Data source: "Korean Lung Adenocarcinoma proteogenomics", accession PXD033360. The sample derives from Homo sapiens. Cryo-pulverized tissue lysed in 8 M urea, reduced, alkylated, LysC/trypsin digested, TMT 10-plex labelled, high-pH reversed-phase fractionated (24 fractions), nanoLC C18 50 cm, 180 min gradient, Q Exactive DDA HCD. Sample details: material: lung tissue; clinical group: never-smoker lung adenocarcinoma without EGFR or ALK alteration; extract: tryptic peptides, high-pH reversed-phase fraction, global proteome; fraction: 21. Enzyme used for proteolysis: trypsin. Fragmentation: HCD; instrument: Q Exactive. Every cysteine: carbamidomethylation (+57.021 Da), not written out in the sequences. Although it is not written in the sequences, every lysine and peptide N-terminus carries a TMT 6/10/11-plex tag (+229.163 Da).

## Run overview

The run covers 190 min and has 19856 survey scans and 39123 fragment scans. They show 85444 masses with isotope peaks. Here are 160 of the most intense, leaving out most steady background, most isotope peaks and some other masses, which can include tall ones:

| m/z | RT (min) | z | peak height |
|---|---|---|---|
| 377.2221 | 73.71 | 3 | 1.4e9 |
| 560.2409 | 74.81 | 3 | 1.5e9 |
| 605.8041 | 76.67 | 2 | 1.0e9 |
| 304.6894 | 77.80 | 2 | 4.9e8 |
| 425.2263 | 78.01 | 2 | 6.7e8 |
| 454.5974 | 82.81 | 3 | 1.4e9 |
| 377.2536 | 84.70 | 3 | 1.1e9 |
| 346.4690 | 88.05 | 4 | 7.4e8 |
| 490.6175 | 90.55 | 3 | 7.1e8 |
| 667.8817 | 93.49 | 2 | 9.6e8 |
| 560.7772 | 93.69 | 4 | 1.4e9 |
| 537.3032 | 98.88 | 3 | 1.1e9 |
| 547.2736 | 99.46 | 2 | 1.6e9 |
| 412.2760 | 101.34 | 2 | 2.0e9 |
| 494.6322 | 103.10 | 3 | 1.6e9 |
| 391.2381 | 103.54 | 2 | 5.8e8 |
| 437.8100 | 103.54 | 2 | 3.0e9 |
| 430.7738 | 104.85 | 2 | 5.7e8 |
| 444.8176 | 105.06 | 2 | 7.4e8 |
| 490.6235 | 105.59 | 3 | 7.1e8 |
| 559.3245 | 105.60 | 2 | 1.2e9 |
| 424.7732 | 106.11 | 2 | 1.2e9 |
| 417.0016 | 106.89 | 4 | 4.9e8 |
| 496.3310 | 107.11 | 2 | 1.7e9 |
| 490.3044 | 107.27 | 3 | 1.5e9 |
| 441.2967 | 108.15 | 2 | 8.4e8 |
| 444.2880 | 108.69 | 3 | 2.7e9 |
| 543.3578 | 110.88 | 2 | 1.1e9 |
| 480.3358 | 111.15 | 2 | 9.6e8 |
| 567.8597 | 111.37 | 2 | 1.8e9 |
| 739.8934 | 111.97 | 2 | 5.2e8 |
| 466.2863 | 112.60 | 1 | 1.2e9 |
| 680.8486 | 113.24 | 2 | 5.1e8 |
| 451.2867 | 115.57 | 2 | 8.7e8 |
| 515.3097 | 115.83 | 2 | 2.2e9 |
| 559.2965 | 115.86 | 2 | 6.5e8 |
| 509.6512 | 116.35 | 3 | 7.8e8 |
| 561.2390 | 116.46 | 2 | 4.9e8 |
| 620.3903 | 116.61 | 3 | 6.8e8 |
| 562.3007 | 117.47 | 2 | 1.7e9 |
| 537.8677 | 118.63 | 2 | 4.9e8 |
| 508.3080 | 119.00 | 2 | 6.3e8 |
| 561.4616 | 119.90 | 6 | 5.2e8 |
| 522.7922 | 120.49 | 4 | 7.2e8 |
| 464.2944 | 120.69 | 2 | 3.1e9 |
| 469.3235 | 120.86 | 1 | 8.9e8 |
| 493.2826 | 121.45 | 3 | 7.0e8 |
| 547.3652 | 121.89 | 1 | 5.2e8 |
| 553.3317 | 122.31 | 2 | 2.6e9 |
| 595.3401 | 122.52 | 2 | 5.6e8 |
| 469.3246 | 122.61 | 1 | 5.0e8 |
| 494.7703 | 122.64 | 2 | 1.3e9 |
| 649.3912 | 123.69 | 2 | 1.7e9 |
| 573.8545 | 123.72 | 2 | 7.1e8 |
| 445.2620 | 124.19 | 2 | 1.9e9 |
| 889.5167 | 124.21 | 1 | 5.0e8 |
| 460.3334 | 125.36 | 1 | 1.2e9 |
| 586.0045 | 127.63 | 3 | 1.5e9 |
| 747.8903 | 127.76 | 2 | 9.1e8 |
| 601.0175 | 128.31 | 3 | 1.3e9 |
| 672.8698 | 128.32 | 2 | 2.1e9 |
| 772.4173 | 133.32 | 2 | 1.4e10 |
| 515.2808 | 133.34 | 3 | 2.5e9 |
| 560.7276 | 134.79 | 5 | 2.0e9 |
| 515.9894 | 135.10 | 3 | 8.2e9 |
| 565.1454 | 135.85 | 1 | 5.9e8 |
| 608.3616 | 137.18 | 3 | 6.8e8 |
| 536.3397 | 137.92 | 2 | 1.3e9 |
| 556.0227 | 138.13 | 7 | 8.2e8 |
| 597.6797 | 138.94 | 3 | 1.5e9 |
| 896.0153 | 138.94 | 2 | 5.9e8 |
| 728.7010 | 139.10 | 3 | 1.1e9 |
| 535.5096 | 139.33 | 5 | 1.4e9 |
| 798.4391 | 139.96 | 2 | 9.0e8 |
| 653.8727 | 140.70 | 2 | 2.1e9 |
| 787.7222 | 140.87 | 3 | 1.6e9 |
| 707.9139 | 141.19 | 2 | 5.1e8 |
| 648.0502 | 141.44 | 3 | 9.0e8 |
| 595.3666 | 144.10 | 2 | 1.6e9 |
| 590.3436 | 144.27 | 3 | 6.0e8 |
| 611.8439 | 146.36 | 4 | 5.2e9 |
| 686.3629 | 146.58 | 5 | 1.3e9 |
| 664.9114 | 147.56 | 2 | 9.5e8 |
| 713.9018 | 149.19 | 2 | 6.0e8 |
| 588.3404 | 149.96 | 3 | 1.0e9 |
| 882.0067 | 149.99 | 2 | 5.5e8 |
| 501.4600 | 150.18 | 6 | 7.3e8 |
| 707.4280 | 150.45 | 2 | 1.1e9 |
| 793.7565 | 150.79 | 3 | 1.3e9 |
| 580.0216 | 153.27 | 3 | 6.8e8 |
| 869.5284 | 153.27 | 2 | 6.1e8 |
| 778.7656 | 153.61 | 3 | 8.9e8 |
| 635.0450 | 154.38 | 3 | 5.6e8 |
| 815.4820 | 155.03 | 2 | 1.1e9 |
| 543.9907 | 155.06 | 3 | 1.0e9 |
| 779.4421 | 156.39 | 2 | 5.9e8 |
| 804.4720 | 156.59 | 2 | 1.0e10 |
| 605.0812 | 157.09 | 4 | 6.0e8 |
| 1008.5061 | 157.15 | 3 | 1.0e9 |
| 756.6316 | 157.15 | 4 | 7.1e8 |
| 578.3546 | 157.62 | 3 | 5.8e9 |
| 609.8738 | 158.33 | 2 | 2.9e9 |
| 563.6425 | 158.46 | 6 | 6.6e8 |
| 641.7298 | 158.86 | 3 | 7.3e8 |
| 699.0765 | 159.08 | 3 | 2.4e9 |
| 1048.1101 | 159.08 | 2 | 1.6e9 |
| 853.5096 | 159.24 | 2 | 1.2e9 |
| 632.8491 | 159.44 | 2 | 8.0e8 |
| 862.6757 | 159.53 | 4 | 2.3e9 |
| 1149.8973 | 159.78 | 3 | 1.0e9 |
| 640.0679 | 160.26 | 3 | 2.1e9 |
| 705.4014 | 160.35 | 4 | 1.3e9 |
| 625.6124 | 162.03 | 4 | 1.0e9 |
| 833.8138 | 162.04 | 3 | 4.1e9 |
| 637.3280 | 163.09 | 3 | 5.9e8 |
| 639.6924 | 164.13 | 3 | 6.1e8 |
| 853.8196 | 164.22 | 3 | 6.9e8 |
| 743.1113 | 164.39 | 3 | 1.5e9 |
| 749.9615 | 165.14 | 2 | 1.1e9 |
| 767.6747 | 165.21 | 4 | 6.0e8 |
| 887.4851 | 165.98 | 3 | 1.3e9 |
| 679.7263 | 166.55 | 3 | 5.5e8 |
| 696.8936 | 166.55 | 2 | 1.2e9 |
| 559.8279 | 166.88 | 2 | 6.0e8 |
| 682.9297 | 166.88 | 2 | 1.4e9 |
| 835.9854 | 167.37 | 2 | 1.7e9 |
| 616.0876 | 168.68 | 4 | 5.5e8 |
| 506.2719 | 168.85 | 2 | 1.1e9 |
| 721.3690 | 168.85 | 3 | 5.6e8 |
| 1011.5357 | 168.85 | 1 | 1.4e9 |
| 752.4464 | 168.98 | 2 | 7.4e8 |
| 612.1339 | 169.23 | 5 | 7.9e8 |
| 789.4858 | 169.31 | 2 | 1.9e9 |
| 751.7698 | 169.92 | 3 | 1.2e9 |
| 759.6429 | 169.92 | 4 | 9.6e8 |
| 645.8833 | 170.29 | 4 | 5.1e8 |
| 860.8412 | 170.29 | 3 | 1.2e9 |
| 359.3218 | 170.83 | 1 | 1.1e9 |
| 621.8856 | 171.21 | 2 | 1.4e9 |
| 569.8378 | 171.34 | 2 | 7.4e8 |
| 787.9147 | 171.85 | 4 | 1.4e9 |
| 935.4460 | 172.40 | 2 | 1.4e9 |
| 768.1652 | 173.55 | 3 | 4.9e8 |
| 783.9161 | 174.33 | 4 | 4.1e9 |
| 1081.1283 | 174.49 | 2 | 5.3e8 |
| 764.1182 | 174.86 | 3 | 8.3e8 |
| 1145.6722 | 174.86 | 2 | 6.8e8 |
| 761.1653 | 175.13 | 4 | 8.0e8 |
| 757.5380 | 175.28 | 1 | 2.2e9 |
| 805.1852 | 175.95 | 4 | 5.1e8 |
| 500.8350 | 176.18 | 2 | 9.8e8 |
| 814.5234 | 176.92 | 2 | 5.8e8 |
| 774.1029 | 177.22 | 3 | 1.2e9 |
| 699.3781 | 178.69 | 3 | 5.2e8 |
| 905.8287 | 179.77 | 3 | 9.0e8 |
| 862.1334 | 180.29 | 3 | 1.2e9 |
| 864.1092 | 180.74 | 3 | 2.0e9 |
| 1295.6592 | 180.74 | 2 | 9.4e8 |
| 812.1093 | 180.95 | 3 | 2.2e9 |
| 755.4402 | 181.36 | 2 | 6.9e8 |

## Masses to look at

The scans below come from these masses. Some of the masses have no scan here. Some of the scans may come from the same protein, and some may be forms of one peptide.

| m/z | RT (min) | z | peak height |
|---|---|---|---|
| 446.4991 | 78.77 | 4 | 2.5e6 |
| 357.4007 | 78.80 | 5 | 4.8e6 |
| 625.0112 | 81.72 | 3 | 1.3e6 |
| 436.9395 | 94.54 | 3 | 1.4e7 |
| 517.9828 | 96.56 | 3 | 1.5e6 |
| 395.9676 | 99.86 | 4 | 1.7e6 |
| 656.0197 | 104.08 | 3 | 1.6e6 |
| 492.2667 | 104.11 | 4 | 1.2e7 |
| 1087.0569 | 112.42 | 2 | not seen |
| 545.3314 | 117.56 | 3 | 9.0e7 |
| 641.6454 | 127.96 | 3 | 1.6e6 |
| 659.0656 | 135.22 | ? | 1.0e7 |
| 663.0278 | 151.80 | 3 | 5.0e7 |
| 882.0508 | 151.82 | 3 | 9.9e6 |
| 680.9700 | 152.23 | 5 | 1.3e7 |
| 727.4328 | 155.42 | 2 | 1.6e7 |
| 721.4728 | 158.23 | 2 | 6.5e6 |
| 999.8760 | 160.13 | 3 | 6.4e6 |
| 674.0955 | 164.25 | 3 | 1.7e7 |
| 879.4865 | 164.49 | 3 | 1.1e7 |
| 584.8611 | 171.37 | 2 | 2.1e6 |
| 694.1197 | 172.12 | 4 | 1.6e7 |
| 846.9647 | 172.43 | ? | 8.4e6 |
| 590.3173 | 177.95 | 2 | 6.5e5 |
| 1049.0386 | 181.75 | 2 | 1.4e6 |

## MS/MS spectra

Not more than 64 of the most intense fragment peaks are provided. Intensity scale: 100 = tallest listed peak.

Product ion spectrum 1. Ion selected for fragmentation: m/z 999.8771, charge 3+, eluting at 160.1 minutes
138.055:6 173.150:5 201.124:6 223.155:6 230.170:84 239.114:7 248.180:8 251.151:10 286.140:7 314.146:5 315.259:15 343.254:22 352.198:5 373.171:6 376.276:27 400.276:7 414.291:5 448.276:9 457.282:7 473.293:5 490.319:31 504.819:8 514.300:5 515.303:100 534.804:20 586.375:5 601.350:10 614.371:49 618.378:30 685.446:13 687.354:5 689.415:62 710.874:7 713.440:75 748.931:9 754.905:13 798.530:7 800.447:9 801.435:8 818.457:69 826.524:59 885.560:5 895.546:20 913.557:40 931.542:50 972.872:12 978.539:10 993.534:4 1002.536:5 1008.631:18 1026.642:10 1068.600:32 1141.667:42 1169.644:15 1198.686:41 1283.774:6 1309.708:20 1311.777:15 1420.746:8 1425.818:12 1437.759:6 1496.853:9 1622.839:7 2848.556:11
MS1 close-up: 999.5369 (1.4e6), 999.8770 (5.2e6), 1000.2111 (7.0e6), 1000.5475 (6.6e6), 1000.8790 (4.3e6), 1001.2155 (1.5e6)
Interpreted peaks: y1 +K at 376.276, y2 +N at 490.319, y3 +Q at 618.378, y4 +A at 689.415, y5 +E at 818.457, y6 +L at 931.542, y7 +H at 1068.600, y7++ at 534.804, y8 +T at 1169.644, y10++ +GM[Oxidation] at 687.354, b1 +I at 343.254, b2 +G at 400.276, b3 +D at 515.303, b4 +V at 614.371, b5 +V at 713.440, b6 +L at 826.524, b7 +S at 913.557, b8 +I at 1026.642, b9 +D at 1141.667, b10 +G at 1198.686, b11 +I at 1311.777, b12 +N at 1425.818, b13 +A at 1496.853, y2-NH3 at 473.293, y3-NH3 at 601.350, y5-H2O at 800.447, y5-NH3 at 801.435, y10-CH4SO at 1309.708, y11-CH4SO at 1437.759, y13-CH4SO at 1622.839, b7-H2O at 895.546, b8-H2O at 1008.631, a1 at 315.259, a4 at 586.375, a5 at 685.446, a6 at 798.530, a7 at 885.560, a11 at 1283.774, parent-CH4SO+++ at 978.539, int. LS at 201.124, int. HL-CO at 223.155, int. TH at 239.114, int. HL at 251.151, int. IDG at 286.140, int. NAQ at 314.146, int. THL at 352.198, int. SIDG at 373.171, cleaved tag at 230.170
Best match: IGDVVLSIDGINAQGM[Oxidation]THLEAQNK - very strong, 99%
Protein: PDZ and LIM domain protein 5 (PDLIM5, Q96HC4)

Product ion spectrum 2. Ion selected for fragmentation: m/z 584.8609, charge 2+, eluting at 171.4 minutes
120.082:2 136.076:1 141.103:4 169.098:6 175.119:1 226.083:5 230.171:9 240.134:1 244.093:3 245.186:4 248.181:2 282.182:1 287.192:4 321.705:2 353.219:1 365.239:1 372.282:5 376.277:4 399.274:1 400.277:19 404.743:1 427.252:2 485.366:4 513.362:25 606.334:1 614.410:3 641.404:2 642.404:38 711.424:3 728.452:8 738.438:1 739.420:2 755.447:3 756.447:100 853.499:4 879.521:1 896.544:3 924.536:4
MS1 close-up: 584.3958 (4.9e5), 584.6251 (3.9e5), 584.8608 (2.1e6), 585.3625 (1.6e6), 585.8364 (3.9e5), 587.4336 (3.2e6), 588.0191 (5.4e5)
Interpreted peaks: y2 +LL at 245.186, b1 +G at 287.192, b2 +L at 400.277, b3 +I at 513.362, b4 +E at 642.404, b5 +N at 756.447, b6 +P at 853.499, b7 +A at 924.536, b5-H2O at 738.438, b5-NH3 at 739.420, a2 at 372.282, a3 at 485.366, a4 at 614.410, a5 at 728.452, a7 at 896.544, int. PA-CO at 141.103, int. PA at 169.098, int. EN-H2O at 226.083, int. EN at 244.093, int. PAL at 282.182, cleaved tag at 230.171
Best match: GLIENPALL - very strong, 99%
Protein: NADH dehydrogenase [ubiquinone] 1 beta subcomplex subunit 4 (NDUFB4, O95168)

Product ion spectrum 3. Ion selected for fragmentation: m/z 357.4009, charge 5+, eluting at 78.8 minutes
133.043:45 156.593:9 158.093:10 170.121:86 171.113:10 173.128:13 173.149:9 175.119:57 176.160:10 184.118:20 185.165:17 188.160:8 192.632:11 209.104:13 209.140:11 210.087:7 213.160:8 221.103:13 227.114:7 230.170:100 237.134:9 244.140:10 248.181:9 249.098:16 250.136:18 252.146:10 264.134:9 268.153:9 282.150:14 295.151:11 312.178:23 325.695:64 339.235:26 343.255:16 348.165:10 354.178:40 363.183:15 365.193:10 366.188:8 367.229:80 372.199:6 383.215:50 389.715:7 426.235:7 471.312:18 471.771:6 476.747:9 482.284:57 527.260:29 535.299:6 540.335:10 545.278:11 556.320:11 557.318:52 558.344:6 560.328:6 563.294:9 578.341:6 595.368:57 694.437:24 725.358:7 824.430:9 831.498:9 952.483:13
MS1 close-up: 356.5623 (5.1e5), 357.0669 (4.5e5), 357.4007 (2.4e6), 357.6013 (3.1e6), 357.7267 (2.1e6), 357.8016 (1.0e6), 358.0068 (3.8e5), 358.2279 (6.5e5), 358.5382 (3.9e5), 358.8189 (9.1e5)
Interpreted peaks: y1 +R at 175.119, y2 +H at 312.178, y2++ at 156.593, y3 +A at 383.215, y4 +V at 482.284, y5 +L at 595.368, y6 +V at 694.437, y7 +H at 831.498, b1 +H at 367.229, b1++ at 184.118, b2 +C at 527.260, b2++ at 264.134, b4 +PT at 725.358, b4++ at 363.183, b5 +V at 824.430, b6 +Q at 952.483, b6++ at 476.747, b7++ +H at 545.278, y1-NH3 at 158.093, y2-NH3 at 295.151, y3-NH3 at 366.188, y5-NH3 at 578.341, y8-NH3++ at 471.771, b4-H2O++ at 354.178, a1 at 339.235, int. VA at 171.113, int. VL-CO at 185.165, int. AH at 209.104, int. HV-CO at 209.140, int. VL at 213.160, int. HV at 237.134, int. VQH at 365.193, int. PTVQ at 426.235, int. PTVQH at 563.294, imm(C(cam)) at 133.043, cleaved tag at 230.170
Best match: HCPTVQHVLVAHR - very strong, 99%
Protein: Acetyl-coenzyme A synthetase 2-like, mitochondrial (ACSS1, Q9NUB1)

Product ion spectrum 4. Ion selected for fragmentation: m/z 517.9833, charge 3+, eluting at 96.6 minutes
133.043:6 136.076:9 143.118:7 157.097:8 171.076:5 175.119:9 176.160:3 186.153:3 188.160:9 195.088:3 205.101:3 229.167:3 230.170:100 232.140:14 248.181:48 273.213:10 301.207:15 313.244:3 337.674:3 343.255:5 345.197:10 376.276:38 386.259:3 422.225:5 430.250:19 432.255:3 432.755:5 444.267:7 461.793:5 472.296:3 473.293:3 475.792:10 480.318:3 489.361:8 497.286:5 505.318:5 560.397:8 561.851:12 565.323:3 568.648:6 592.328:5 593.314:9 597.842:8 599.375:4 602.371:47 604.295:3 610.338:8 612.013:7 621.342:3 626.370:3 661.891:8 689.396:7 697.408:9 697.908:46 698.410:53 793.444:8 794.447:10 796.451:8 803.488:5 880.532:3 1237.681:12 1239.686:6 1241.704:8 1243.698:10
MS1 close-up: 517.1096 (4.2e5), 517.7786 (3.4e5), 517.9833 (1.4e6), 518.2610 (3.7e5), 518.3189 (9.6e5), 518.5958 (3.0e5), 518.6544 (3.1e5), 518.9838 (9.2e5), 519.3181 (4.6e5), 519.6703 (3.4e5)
Interpreted peaks: y1 +K at 376.276, y2 +E at 505.318, y3 +P at 602.371, y4++ +K at 480.318, y5++ +Y at 561.851, y6++ +E at 626.370, b1 +A at 301.207, b2 +E at 430.250, b3 +Y at 593.314, b4++ +K at 475.792, a1 at 273.213, a3 at 565.323, imm(Y) at 136.076, cleaved tag at 230.170
Best match: AEYKPEK - very strong, 99%
Protein: Dedicator of cytokinesis protein 10 (DOCK10, Q96BY6)

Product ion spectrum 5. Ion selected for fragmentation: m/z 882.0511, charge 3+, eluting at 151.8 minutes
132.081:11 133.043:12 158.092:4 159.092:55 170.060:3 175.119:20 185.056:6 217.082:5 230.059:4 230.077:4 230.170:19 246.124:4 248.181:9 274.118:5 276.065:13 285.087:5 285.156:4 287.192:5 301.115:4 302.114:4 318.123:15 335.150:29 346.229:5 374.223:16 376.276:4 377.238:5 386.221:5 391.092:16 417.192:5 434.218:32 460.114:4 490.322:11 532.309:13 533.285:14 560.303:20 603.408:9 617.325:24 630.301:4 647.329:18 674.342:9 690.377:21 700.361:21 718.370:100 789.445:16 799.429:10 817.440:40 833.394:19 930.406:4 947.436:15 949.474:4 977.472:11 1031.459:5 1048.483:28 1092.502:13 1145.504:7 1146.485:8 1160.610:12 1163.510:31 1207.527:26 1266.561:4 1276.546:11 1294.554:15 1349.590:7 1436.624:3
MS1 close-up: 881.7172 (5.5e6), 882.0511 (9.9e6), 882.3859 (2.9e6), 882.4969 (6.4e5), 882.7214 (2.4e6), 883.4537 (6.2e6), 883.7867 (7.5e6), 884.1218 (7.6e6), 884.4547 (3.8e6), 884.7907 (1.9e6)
Interpreted peaks: y1 +R at 175.119, y2 +C at 335.150, y3 +V at 434.218, y4 +V at 533.285, y5 +N at 647.329, y7 +DA at 833.394, y8 +N at 947.436, y9 +T at 1048.483, y10 +D at 1163.510, y11 +W at 1349.590, y12 +S at 1436.624, b1 +G at 287.192, b2 +S at 374.223, b3 +W at 560.303, b4 +G at 617.325, b5 +T at 718.370, b6 +V at 817.440, b7 +C at 977.472, b8 +D at 1092.502, b9 +D at 1207.527, b10 +S at 1294.554, y1-NH3 at 158.092, y2-NH3 at 318.123, y5-NH3 at 630.301, y8-NH3 at 930.406, y9-NH3 at 1031.459, y10-H2O at 1145.504, y10-NH3 at 1146.485, b5-H2O at 700.361, b6-H2O at 799.429, b10-H2O at 1276.546, a2 at 346.229, a3 at 532.309, a5 at 690.377, a6 at 789.445, a7 at 949.474, a10 at 1266.561, int. DT at 217.082, int. ND at 230.077, int. SW-CO at 246.124, int. SW at 274.118, int. CD at 276.065, int. ANV at 285.156, int. NDA at 301.115, int. WD at 302.114, int. CDD at 391.092, imm(C(cam)) at 133.043, imm(W) at 159.092, cleaved tag at 230.170
Best match: GSWGTVCDDSWDTNDANVVCR as its M+1 isotope - strong, 95%
Protein: Scavenger receptor cysteine-rich domain-containing protein DMBT1 (DMBT1, Q9UGM3)

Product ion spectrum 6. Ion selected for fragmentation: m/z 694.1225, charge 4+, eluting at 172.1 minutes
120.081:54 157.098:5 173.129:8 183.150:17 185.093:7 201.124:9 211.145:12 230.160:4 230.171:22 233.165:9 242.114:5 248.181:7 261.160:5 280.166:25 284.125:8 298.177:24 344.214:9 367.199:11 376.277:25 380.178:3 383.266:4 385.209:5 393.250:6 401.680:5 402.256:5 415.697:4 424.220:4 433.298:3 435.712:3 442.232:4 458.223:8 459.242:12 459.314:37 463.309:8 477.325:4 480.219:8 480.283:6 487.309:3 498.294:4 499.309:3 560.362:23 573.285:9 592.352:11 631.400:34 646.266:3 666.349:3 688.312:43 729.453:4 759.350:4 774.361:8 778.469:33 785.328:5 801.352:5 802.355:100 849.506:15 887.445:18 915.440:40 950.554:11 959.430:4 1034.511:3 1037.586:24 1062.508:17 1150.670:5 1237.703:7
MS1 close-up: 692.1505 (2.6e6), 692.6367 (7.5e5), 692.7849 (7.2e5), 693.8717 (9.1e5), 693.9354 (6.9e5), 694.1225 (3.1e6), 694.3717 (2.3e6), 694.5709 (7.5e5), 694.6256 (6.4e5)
Interpreted peaks: y1 +K at 376.277, y2 +T at 477.325, b1 +N at 344.214, b2 +D at 459.242, b3 +N at 573.285, b4 +D at 688.312, b5 +N at 802.355, b6 +I at 915.440, b7 +F at 1062.508, y2-H2O at 459.314, y2-H2O++ at 230.160, y3-CH4SO at 560.362, y4-CH4SO at 631.400, y5-CH4SO at 778.469, y6-CH4SO at 849.506, y7-CH4SO at 950.554, y8-CH4SO at 1037.586, y9-CH4SO at 1150.670, y10-CH4SO at 1237.703, b5-NH3 at 785.328, a5 at 774.361, a6 at 887.445, a7 at 1034.511, int. SP-CO at 157.098, int. LS-CO at 173.129, int. PL-CO at 183.150, int. SP at 185.093, int. LS at 201.124, int. PL at 211.145, int. IF-CO at 233.165, int. IF at 261.160, int. LSP-H2O at 280.166, int. LSP at 298.177, int. SPLS at 385.209, int. PLSIS at 498.294, imm(F) at 120.081, cleaved tag at 230.171
Best match: NDNDNIFLSPLSISTAFAM[Oxidation]TK - strong, 90%
Protein: Antithrombin-III (SERPINC1, P01008)

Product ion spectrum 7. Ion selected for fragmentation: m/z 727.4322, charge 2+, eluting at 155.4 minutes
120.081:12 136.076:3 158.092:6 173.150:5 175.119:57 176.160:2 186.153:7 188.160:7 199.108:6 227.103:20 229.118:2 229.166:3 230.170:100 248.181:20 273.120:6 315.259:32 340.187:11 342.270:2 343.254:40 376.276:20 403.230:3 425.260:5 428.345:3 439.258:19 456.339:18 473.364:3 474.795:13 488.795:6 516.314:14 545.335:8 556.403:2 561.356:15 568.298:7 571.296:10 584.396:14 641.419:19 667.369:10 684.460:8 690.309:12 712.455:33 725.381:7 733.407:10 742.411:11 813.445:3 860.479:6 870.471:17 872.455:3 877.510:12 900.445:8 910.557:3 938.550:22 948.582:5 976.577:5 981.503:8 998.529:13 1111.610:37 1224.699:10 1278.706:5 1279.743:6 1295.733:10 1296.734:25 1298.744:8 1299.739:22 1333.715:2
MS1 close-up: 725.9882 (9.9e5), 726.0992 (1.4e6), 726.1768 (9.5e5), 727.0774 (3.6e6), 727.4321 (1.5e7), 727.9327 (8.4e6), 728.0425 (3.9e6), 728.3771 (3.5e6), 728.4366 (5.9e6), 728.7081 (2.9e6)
Interpreted peaks: y1 +R at 175.119, y3 +LD at 403.230, y4 +I at 516.314, y6 +PE at 742.411, y7 +A at 813.445, y8 +G at 870.471, y9 +Q at 998.529, y10 +L at 1111.610, b1 +I at 343.254, b2 +L at 456.339, b3 +Q at 584.396, b4 +G at 641.419, b5 +A at 712.455, b7 +PE at 938.550, b10 +ILD at 1279.743, y1-NH3 at 158.092, y2-NH3 at 273.120, y6-NH3 at 725.381, y9-NH3 at 981.503, a1 at 315.259, a2 at 428.345, a3 at 556.403, a5 at 684.460, a7 at 910.557, int. PE-CO at 199.108, int. PE at 227.103, int. LD at 229.118, int. PEI at 340.187, int. PEILD at 568.298, cleaved tag at 230.170
Best match: ILQGAPEILDR - very strong, 99%
Protein: Exopolyphosphatase PRUNE1 (PRUNE1, Q86TP1)

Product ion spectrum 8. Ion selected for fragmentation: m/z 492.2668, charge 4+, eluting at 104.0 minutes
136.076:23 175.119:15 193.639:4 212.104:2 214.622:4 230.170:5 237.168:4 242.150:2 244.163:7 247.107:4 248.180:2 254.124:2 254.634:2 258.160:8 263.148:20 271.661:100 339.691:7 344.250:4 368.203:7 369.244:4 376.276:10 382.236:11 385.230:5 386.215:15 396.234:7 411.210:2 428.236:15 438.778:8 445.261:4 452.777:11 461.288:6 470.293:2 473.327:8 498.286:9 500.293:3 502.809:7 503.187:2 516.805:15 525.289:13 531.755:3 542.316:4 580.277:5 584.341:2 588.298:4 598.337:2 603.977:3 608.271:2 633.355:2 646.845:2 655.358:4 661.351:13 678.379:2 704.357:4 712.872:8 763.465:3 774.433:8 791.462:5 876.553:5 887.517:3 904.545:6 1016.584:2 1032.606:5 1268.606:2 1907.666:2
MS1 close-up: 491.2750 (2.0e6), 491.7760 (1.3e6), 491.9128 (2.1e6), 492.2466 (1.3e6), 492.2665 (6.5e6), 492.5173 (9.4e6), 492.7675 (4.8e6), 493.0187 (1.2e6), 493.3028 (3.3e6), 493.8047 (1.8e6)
Interpreted peaks: y1 +R at 175.119, y3 +NR at 445.261, y4 +P at 542.316, y4++ at 271.661, y8++ at 531.755, y9++ +L at 588.298, b1++ +R at 193.639, b2++ +E at 258.160, b3 +Y at 678.379, b3++ at 339.691, b4 +L at 791.462, b4++ at 396.234, b5 +L at 904.545, b5++ at 452.777, b6 +Q at 1032.606, b6++ at 516.805, b7++ +Y at 598.337, b8++ +N at 655.358, b9++ +D at 712.872, y3-NH3 at 428.236, y3-NH3++ at 214.622, y4-NH3 at 525.289, y4-NH3++ at 263.148, b2-NH3 at 498.286, b3-NH3 at 661.351, b4-NH3 at 774.433, b5-NH3 at 887.517, b8-NH3++ at 646.845, b9-NH3++ at 704.357, a4 at 763.465, a5 at 876.553, int. PN at 212.104, int. LQ at 242.150, int. PNR at 368.203, imm(Y) at 136.076, cleaved tag at 230.170
Best match: REYLLQYNDPNRR - very strong, 99%
Protein: NADH dehydrogenase [ubiquinone] 1 beta subcomplex subunit 4 (NDUFB4, O95168)

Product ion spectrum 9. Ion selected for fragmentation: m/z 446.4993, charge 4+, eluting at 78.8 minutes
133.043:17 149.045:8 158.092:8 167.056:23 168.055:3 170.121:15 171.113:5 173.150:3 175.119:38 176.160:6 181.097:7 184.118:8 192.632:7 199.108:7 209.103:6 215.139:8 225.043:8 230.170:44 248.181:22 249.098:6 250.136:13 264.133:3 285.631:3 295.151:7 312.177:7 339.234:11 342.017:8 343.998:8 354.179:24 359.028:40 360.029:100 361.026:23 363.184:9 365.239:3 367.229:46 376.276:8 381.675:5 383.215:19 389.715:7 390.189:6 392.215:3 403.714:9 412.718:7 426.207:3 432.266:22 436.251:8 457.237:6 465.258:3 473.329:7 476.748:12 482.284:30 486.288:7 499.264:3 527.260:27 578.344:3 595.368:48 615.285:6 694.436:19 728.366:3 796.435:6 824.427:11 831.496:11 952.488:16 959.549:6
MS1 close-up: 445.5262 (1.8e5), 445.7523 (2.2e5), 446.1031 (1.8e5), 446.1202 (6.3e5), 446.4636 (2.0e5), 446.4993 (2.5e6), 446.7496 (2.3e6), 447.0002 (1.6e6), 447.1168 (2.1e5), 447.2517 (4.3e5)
The same neutral mass as scan 3, in a different charge state and at about the same time. The peaks in common include that scan's b6++, y1, y2, y3, y4, y5, y6 and y7.
Interpreted peaks: y1 +R at 175.119, y2 +H at 312.177, y3 +A at 383.215, y4 +V at 482.284, y5 +L at 595.368, y6 +V at 694.436, y7 +H at 831.496, y8 +Q at 959.549, b1 +H at 367.229, b1++ at 184.118, b2 +C at 527.260, b2++ at 264.133, b4++ +PT at 363.184, b5 +V at 824.427, b5++ at 412.718, b6 +Q at 952.488, b6++ at 476.748, y1-NH3 at 158.092, y2-NH3 at 295.151, y4-NH3 at 465.258, y5-NH3 at 578.344, b4-H2O++ at 354.179, b5-H2O++ at 403.714, a1 at 339.234, a2 at 499.264, a5 at 796.435, int. VA at 171.113, int. PT-H2O at 181.097, int. PT at 199.108, int. AH at 209.103, imm(C(cam)) at 133.043, cleaved tag at 230.170
Best match: HCPTVQHVLVAHR - very strong, 99%
Protein: Acetyl-coenzyme A synthetase 2-like, mitochondrial (ACSS1, Q9NUB1)

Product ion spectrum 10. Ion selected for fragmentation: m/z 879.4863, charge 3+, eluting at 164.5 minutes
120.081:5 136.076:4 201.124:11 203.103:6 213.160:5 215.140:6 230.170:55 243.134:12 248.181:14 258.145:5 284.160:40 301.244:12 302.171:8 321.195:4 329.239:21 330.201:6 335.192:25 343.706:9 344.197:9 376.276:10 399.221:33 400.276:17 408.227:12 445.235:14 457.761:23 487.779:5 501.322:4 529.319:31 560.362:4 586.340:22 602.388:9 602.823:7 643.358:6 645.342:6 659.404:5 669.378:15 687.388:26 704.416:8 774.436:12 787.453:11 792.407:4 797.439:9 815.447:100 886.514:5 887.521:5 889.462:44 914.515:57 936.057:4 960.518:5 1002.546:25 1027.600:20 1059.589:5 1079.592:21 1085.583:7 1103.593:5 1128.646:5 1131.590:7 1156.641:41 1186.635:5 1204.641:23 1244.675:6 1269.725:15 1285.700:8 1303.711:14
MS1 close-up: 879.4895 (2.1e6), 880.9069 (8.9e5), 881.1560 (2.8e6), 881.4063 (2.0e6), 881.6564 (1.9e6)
Interpreted peaks: b1 +V at 329.239, b2 +A at 400.276, b3 +E at 529.319, b4 +G at 586.340, b5 +T at 687.388, b6 +Q at 815.447, b7 +V at 914.515, b8 +L at 1027.600, b9 +E at 1156.641, b10 +L at 1269.725, b13++ +PFK at 936.057, b16++ +GDD at 1079.592, y2-CH4SO at 201.124, y3-CH4SO at 302.171, y8-CH4SO at 1059.589, y10-CH4SO at 1303.711, b5-H2O at 669.378, b6-H2O at 797.439, a1 at 301.244, a3 at 501.322, a6 at 787.453, a7 at 886.514, a9 at 1128.646, int. VL at 213.160, int. IT at 215.140, int. LE at 243.134, int. PFK at 602.388, int. KGDD at 645.342, int. PFKG at 659.404, int. PFKGD at 774.436, int. PFKGDD at 889.462, imm(F) at 120.081, cleaved tag at 230.170, a7 isotope at 887.521
Best match: VAEGTQVLELPFKGDDITM[Oxidation]V - strong, 90%
Protein: Antithrombin-III (SERPINC1, P01008)

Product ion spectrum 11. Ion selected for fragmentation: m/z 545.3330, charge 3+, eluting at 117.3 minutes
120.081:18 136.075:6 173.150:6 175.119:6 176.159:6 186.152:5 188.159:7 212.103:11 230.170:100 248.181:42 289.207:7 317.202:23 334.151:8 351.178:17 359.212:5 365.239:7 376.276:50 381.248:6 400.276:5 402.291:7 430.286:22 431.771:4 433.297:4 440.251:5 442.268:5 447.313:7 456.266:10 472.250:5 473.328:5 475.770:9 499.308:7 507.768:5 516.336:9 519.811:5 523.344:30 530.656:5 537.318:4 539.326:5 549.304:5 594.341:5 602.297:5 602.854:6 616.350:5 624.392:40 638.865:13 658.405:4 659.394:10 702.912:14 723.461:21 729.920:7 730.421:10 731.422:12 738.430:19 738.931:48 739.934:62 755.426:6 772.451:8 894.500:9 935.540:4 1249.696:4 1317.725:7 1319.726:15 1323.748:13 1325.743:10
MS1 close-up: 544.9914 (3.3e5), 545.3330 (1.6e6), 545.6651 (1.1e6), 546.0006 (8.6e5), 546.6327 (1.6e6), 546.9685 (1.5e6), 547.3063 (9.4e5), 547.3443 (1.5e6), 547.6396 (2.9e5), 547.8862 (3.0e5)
Interpreted peaks: y1 +K at 376.276, y2 +F at 523.344, y3 +T at 624.392, y4 +V at 723.461, y8++ at 602.854, y9++ +L at 659.394, b1 +S at 317.202, b2 +L at 430.286, b5 +NPN at 755.426, b6++ +R at 456.266, y5-NH3++ at 431.771, y7-NH3++ at 537.318, y8-NH3++ at 594.341, b6-NH3 at 894.500, a1 at 289.207, a2 at 402.291, a3 at 516.336, parent-H2O+++ at 539.326, imm(F) at 120.081, cleaved tag at 230.170
Best match: SLNPNRVTFK - very strong, 99%
Protein: Antithrombin-III (SERPINC1, P01008)

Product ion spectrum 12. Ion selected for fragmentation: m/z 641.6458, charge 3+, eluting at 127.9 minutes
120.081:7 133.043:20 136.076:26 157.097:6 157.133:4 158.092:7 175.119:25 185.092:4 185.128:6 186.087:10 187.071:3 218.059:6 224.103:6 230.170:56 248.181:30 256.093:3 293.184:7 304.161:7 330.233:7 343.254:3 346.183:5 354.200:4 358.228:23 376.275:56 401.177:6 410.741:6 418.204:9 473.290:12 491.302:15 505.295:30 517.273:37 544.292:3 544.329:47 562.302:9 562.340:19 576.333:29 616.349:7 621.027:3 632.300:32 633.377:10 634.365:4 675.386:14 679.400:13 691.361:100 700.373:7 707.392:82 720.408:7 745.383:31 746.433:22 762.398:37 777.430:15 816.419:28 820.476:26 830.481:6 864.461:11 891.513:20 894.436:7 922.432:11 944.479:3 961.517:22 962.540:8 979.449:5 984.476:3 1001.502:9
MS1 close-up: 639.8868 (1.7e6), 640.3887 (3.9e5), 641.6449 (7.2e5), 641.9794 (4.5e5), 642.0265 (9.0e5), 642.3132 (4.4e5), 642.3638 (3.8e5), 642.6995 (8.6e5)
Interpreted peaks: y1 +R at 175.119, y2 +E at 304.161, y3 +N at 418.204, y4 +V at 517.273, y5 +D at 632.300, y6 +L at 745.383, y7 +A at 816.419, y8 +Q at 944.479, y9 +G at 1001.502, b1 +Q at 358.228, b2 +F at 505.295, b3 +A at 576.333, b4 +D at 691.361, b5 +A at 762.398, b6 +C at 922.432, b7 +G at 979.449, y1-NH3 at 158.092, y3-NH3 at 401.177, y9-NH3 at 984.476, a1 at 330.233, a6 at 894.436, int. AL-CO at 157.133, int. AL at 185.128, int. GQ at 186.087, int. AD at 187.071, int. CG at 218.059, imm(F) at 120.081, imm(C(cam)) at 133.043, cleaved tag at 230.170
Best match: QFADACGQALDVNER - very strong, 99%
Protein: Dedicator of cytokinesis protein 10 (DOCK10, Q96BY6)
Likely interfering peptide: SGVAYIAAPSGSAADK/3 at m/z 641.69, with y1 at 376.275, b3 at 473.290, y2 at 491.302, b4 at 544.329, y3 at 562.340, y4 at 633.377, b5 at 707.392, y5 at 720.408, y6 at 777.430, b6 at 820.476, y7 at 864.461, b7 at 891.513, y8 at 961.517

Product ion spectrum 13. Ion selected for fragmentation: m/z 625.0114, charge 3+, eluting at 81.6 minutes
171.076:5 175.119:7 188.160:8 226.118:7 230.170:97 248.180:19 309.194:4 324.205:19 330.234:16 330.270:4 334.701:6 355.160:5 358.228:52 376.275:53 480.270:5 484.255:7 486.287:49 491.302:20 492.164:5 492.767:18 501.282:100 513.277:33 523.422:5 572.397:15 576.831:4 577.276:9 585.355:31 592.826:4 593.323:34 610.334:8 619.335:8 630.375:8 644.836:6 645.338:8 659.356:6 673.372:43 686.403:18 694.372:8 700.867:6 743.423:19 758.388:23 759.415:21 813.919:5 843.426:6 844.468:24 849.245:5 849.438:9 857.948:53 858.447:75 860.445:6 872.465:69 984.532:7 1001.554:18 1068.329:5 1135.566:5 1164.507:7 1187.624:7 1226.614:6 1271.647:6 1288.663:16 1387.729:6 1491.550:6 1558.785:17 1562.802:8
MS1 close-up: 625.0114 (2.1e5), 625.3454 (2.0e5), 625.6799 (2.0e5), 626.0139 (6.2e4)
Interpreted peaks: y1 +K at 376.275, y2 +D at 491.302, y3++ +R at 324.205, y6 +PQE at 1001.554, y6++ at 501.282, y8 +GE at 1187.624, y9 +T at 1288.663, y9++ at 644.836, y10 +V at 1387.729, y10++ at 694.372, b1 +Q at 358.228, b2 +Q at 486.287, b3 +V at 585.355, b4 +T at 686.403, b5 +G at 743.423, b6 +E at 872.465, b9 +PQE at 1226.614, y3-NH3 at 630.375, y4-NH3 at 759.415, y6-NH3 at 984.532, y6-NH3++ at 492.767, y9-NH3 at 1271.647, a1 at 330.234, a6 at 844.468, parent-NH3+++ at 619.335, int. PQ at 226.118, int. EPQ at 355.160, cleaved tag at 230.170, y9++ isotope at 645.338
Best match: QQVTGEPQERDK - very strong, 99%
Protein: Alpha-hemoglobin-stabilizing protein (AHSP, Q9NZD4)

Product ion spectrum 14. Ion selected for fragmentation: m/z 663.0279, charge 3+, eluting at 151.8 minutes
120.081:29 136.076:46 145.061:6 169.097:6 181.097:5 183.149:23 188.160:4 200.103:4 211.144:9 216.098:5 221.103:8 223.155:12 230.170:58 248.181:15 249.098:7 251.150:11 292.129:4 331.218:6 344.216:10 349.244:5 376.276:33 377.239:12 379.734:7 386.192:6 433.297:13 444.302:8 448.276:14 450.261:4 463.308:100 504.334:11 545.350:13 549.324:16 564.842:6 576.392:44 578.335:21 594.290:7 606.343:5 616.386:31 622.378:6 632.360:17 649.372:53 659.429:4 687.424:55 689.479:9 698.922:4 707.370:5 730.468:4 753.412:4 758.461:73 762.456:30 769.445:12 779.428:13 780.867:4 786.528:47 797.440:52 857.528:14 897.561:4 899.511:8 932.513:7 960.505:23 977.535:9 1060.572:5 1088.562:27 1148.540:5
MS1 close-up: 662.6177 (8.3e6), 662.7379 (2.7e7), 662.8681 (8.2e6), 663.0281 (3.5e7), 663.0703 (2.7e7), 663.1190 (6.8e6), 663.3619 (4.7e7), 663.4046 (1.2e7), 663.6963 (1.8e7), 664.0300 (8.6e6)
Interpreted peaks: y1 +K at 376.276, y2 +S at 463.308, y3 +D at 578.335, y4 +A at 649.372, y5 +L at 762.456, y6 +H at 899.511, y6++ at 450.261, b1 +F at 377.239, b2 +A at 448.276, b3 +T at 549.324, b5 +TF at 797.440, b6 +Y at 960.505, b7 +Q at 1088.562, y2-H2O++ at 223.155, b4-H2O at 632.360, b5-H2O at 779.428, a1 at 349.244, a5 at 769.445, a6 at 932.513, a7 at 1060.572, int. HL at 251.150, int. YQ at 292.129, imm(F) at 120.081, imm(Y) at 136.076, cleaved tag at 230.170
Best match: FATTFYQHLADSK - very strong, 99%
Protein: Antithrombin-III (SERPINC1, P01008)
Likely interfering peptide: TLTAAAVSGAQPILSK/3 at m/z 662.74, with b2 at 444.302, b3 at 545.350, y3 at 576.392, b4 at 616.386, b5 at 687.424, y4 at 689.479, b6 at 758.461, y5 at 786.528, b7 at 857.528

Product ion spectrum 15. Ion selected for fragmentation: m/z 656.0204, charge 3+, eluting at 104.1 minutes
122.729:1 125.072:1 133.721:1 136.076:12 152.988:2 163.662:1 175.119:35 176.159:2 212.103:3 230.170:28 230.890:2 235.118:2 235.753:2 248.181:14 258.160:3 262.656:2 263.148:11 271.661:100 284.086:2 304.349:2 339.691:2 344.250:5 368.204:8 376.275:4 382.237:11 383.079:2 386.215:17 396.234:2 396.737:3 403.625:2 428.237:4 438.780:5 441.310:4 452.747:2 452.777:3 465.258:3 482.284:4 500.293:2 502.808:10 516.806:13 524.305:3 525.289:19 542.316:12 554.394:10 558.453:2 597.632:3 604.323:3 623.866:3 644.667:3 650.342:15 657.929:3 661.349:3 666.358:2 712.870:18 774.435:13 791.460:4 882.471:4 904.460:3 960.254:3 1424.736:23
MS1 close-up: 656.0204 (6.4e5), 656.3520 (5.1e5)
Same neutral mass as scan 8, at another charge and at about the same time. Shared peaks include scan 8's b4, b4++, b5++, b6++, b9++, y1, y4 and y4++.
Interpreted peaks: y1 +R at 175.119, y4 +PNR at 542.316, y4++ at 271.661, b2++ +RE at 258.160, b3++ +Y at 339.691, b4 +L at 791.460, b4++ at 396.234, b5++ +L at 452.777, b6++ +Q at 516.806, b9 +YND at 1424.736, b9++ at 712.870, y3-NH3 at 428.237, y4-H2O at 524.305, y4-NH3 at 525.289, y4-NH3++ at 263.148, b3-NH3 at 661.349, b4-NH3 at 774.435, parent-NH3+++ at 650.342, int. PN at 212.103, int. PNR at 368.204, imm(Y) at 136.076, cleaved tag at 230.170
Best match: REYLLQYNDPNRR - very strong, 99%
Protein: NADH dehydrogenase [ubiquinone] 1 beta subcomplex subunit 4 (NDUFB4, O95168)

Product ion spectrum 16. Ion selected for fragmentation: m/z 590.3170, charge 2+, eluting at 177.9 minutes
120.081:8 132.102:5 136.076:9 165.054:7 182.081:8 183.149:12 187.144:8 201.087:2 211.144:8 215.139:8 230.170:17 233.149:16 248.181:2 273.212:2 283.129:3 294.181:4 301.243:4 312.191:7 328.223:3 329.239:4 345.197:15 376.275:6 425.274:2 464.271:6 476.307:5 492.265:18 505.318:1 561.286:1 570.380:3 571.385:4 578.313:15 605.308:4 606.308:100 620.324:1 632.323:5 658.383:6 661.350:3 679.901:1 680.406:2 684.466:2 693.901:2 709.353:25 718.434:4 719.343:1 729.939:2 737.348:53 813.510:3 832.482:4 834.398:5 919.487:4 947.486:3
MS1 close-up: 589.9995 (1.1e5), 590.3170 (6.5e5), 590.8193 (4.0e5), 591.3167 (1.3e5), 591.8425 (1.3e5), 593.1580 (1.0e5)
Interpreted peaks: y1 +I at 132.102, y2 +T at 233.149, b1 +D at 345.197, b2 +F at 492.265, b3 +N at 606.308, b4 +M at 737.348, b5 +P at 834.398, b6 +L at 947.486, y2-H2O at 215.139, y3-H2O at 328.223, y4-H2O at 425.274, b4-H2O at 719.343, a2 at 464.271, a3 at 578.313, a4 at 709.353, a6 at 919.487, int. PL-CO at 183.149, int. PL at 211.144, int. PLT-H2O at 294.181, int. PLT at 312.191, imm(F) at 120.081, cleaved tag at 230.170
Best match: DFNMPLTI - very strong, 99%
Protein: PDZ and LIM domain protein 5 (PDLIM5, Q96HC4) (or a close relative)

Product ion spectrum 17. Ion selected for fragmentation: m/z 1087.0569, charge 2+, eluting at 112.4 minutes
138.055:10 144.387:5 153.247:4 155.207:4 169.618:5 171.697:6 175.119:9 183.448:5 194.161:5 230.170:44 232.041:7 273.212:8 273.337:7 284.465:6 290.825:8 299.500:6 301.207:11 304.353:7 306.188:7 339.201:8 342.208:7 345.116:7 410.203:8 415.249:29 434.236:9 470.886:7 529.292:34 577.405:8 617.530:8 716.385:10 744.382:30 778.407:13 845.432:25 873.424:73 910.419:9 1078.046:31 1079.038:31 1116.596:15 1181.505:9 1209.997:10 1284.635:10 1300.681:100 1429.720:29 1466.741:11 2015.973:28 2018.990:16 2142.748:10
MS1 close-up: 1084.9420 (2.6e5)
Interpreted peaks: y1 +R at 175.119, y4 +AST at 434.236, y8 at 778.407, y11 +PQL at 1116.596, y13 +PS at 1300.681, y14 +E at 1429.720, b1 +A at 301.207, b2 +N at 415.249, b3 +N at 529.292, b5 +SQ at 744.382, b6 +E at 873.424, b12 at 1466.741, a1 at 273.212, a5 at 716.385, a6 at 845.432, parent-H2O++ at 1078.046, int. PQL at 339.201, int. PSPQ at 410.203, cleaved tag at 230.170
Best match: ANNSQEPSPQLASSVASTR - very strong, 99%
Protein: PDZ and LIM domain protein 5 (PDLIM5, Q96HC4)

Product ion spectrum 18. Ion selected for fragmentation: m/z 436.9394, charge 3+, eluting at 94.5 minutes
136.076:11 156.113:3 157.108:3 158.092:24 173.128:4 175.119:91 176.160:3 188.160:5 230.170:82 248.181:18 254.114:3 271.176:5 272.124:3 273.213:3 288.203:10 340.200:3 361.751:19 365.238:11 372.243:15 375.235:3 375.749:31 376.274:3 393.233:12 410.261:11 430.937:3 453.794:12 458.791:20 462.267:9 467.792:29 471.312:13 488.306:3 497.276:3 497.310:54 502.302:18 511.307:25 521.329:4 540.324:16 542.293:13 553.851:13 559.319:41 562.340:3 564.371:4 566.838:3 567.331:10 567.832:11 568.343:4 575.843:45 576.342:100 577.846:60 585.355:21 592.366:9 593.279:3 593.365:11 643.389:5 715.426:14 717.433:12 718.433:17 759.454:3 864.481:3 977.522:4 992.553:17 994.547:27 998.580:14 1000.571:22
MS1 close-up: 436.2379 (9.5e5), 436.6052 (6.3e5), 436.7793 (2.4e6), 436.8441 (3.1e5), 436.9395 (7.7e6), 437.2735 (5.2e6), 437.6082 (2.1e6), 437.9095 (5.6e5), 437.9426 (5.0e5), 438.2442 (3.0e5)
Interpreted peaks: y1 +R at 175.119, y2 +L at 288.203, y3 +S at 375.235, y4 +S at 462.267, y5 +P at 559.319, y6++ +K at 458.791, b1 +Y at 393.233, b2++ +K at 375.749, b4++ +PS at 467.792, b5++ +S at 511.307, y1-H2O at 157.108, y1-NH3 at 158.092, y2-NH3 at 271.176, y5-NH3 at 542.293, b5-H2O++ at 502.302, a1 at 365.238, parent-H2O+++ at 430.937, int. PSS-H2O at 254.114, int. PSS at 272.124, imm(Y) at 136.076, cleaved tag at 230.170
Best match: YKPSSLR - very strong, 99%
Protein: NADH dehydrogenase [ubiquinone] 1 beta subcomplex subunit 4 (NDUFB4, O95168)

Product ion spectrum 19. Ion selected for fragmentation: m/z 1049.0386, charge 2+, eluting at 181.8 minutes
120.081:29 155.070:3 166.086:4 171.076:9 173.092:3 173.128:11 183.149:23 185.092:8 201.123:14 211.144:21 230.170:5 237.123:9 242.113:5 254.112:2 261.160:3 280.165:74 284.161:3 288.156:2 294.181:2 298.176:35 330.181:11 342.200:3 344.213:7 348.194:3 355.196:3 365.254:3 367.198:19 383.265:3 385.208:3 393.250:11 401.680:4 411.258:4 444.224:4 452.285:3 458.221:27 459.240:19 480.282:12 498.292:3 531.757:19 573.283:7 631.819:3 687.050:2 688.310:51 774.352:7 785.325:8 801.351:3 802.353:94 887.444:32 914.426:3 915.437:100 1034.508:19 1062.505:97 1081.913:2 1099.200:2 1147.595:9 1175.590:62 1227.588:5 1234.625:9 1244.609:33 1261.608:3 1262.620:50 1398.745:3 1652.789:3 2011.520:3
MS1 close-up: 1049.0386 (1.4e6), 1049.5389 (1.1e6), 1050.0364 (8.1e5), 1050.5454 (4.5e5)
Relative to scan 6, the neutral mass is about 676.40 Da lighter. Recurring here: scan 6's b1, b2, b3, b4, b5, b6 and b7.
Interpreted peaks: y1 +F at 166.086, y2 +A at 237.123, b1 +N at 344.213, b2 +D at 459.240, b3 +N at 573.283, b4 +D at 688.310, b5 +N at 802.353, b6 +I at 915.437, b7 +F at 1062.505, b8 +L at 1175.590, b9 +S at 1262.620, b5-NH3 at 785.325, b9-H2O at 1244.609, a6 at 887.444, a7 at 1034.508, a8 at 1147.595, a9 at 1234.625, int. TA at 173.092, int. LS-CO at 173.128, int. PL-CO at 183.149, int. SP at 185.092, int. LS at 201.123, int. PL at 211.144, int. IF at 261.160, int. LSP-H2O at 280.165, int. SIS at 288.156, int. LSP at 298.176, int. FLS-H2O at 330.181, int. FLS at 348.194, int. SPLS at 385.208, int. LSPL at 411.258, int. PLSIS at 498.292, imm(F) at 120.081, cleaved tag at 230.170
Best match: NDNDNIFLSPLSISTAF - very strong, 99%
Protein: Antithrombin-III (SERPINC1, P01008)

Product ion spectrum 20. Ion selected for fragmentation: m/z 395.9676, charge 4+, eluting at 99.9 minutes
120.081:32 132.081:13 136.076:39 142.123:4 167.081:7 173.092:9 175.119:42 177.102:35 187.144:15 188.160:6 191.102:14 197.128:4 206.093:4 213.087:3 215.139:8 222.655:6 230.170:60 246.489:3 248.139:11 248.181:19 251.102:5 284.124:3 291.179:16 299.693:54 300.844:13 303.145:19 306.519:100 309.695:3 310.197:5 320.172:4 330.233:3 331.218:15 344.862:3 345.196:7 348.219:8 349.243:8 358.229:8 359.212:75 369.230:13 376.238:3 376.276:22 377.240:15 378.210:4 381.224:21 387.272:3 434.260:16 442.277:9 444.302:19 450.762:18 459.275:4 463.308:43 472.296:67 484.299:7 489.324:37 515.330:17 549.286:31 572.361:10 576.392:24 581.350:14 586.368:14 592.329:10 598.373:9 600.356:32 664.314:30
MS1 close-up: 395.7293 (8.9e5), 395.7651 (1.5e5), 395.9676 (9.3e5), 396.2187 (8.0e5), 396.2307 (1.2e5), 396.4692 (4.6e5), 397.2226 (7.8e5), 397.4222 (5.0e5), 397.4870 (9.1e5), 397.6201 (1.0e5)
Interpreted peaks: y1 +R at 175.119, y2 +R at 331.218, y3 +L at 444.302, y3++ at 222.655, y5 +PG at 598.373, y5++ at 299.693, y7++ +YR at 459.275, y7+++ at 306.519, y8+++ +D at 344.862, b1 +F at 377.240, b2 +G at 434.260, b3 +D at 549.286, b4 +D at 664.314, y4-NH3 at 484.299, y5-NH3 at 581.350, y5-NH3++ at 291.179, y6-NH3++ at 369.230, y7-NH3++ at 450.762, a1 at 349.243, int. YR at 320.172, imm(F) at 120.081, imm(Y) at 136.076, cleaved tag at 230.170
Best match: FGDDYRPGLRR - very strong, 99%
Protein: Heparan sulfate 2-O-sulfotransferase 1 (HS2ST1, Q7LGA3)

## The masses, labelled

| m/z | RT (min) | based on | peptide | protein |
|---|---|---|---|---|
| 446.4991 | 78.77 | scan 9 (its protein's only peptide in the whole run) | HCPTVQHVLVAHR | ACSS1 (rests on one peptide) |
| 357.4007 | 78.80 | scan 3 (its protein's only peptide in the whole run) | HCPTVQHVLVAHR | ACSS1 (rests on one peptide) |
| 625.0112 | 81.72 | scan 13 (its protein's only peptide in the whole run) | QQVTGEPQERDK | AHSP (rests on one peptide) |
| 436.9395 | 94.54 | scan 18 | YKPSSLR | NDUFB4 |
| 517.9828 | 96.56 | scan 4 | AEYKPEK | DOCK10 |
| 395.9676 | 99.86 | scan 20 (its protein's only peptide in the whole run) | FGDDYRPGLRR | HS2ST1 (rests on one peptide) |
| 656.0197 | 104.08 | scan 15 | REYLLQYNDPNRR | NDUFB4 |
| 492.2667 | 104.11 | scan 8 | REYLLQYNDPNRR | NDUFB4 |
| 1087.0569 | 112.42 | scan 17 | ANNSQEPSPQLASSVASTR | PDLIM5 |
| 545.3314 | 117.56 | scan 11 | SLNPNRVTFK | SERPINC1 |
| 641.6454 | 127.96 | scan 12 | QFADACGQALDVNER | DOCK10 |
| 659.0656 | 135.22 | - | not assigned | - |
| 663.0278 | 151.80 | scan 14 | FATTFYQHLADSK | SERPINC1 |
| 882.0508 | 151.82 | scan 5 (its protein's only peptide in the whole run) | GSWGTVCDDSWDTNDANVVCR as its M+1 isotope | DMBT1 (rests on one peptide) |
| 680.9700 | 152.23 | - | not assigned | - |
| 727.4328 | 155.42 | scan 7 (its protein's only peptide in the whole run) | ILQGAPEILDR | PRUNE1 (rests on one peptide) |
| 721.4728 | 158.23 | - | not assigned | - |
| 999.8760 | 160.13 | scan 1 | IGDVVLSIDGINAQGM[Oxidation]THLEAQNK | PDLIM5 |
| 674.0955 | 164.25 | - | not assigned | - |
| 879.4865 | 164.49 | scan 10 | VAEGTQVLELPFKGDDITM[Oxidation]V | SERPINC1 |
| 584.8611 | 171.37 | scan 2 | GLIENPALL | NDUFB4 |
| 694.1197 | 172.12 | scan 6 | NDNDNIFLSPLSISTAFAM[Oxidation]TK | SERPINC1 |
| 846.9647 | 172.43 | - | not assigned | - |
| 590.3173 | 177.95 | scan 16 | DFNMPLTI | PDLIM5 (or a close relative) |
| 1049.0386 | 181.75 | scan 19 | NDNDNIFLSPLSISTAF | SERPINC1 |

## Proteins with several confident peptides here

- Scans 1, 16 and 17: 3 peptides of PDZ and LIM domain protein 5 (PDLIM5, Q96HC4). These scans cover residues 23-30, 46-69 and 306-324 of its 596 residues. 1 of the peptides could also come from a close relative.
- Scans 2, 8, 15 and 18: 3 peptides of NADH dehydrogenase [ubiquinone] 1 beta subcomplex subunit 4 (NDUFB4, O95168). These scans cover residues 6-12 and 45-66 of its 129 residues.
- Scans 4 and 12: 2 peptides of Dedicator of cytokinesis protein 10 (DOCK10, Q96BY6). These scans cover residues 140-146 and 2103-2117 of its 2186 residues.
- Scans 6, 10, 11, 14 and 19: 5 peptides of Antithrombin-III (SERPINC1, P01008). These scans cover residues 90-123, 295-314 and 426-435 of its 464 residues.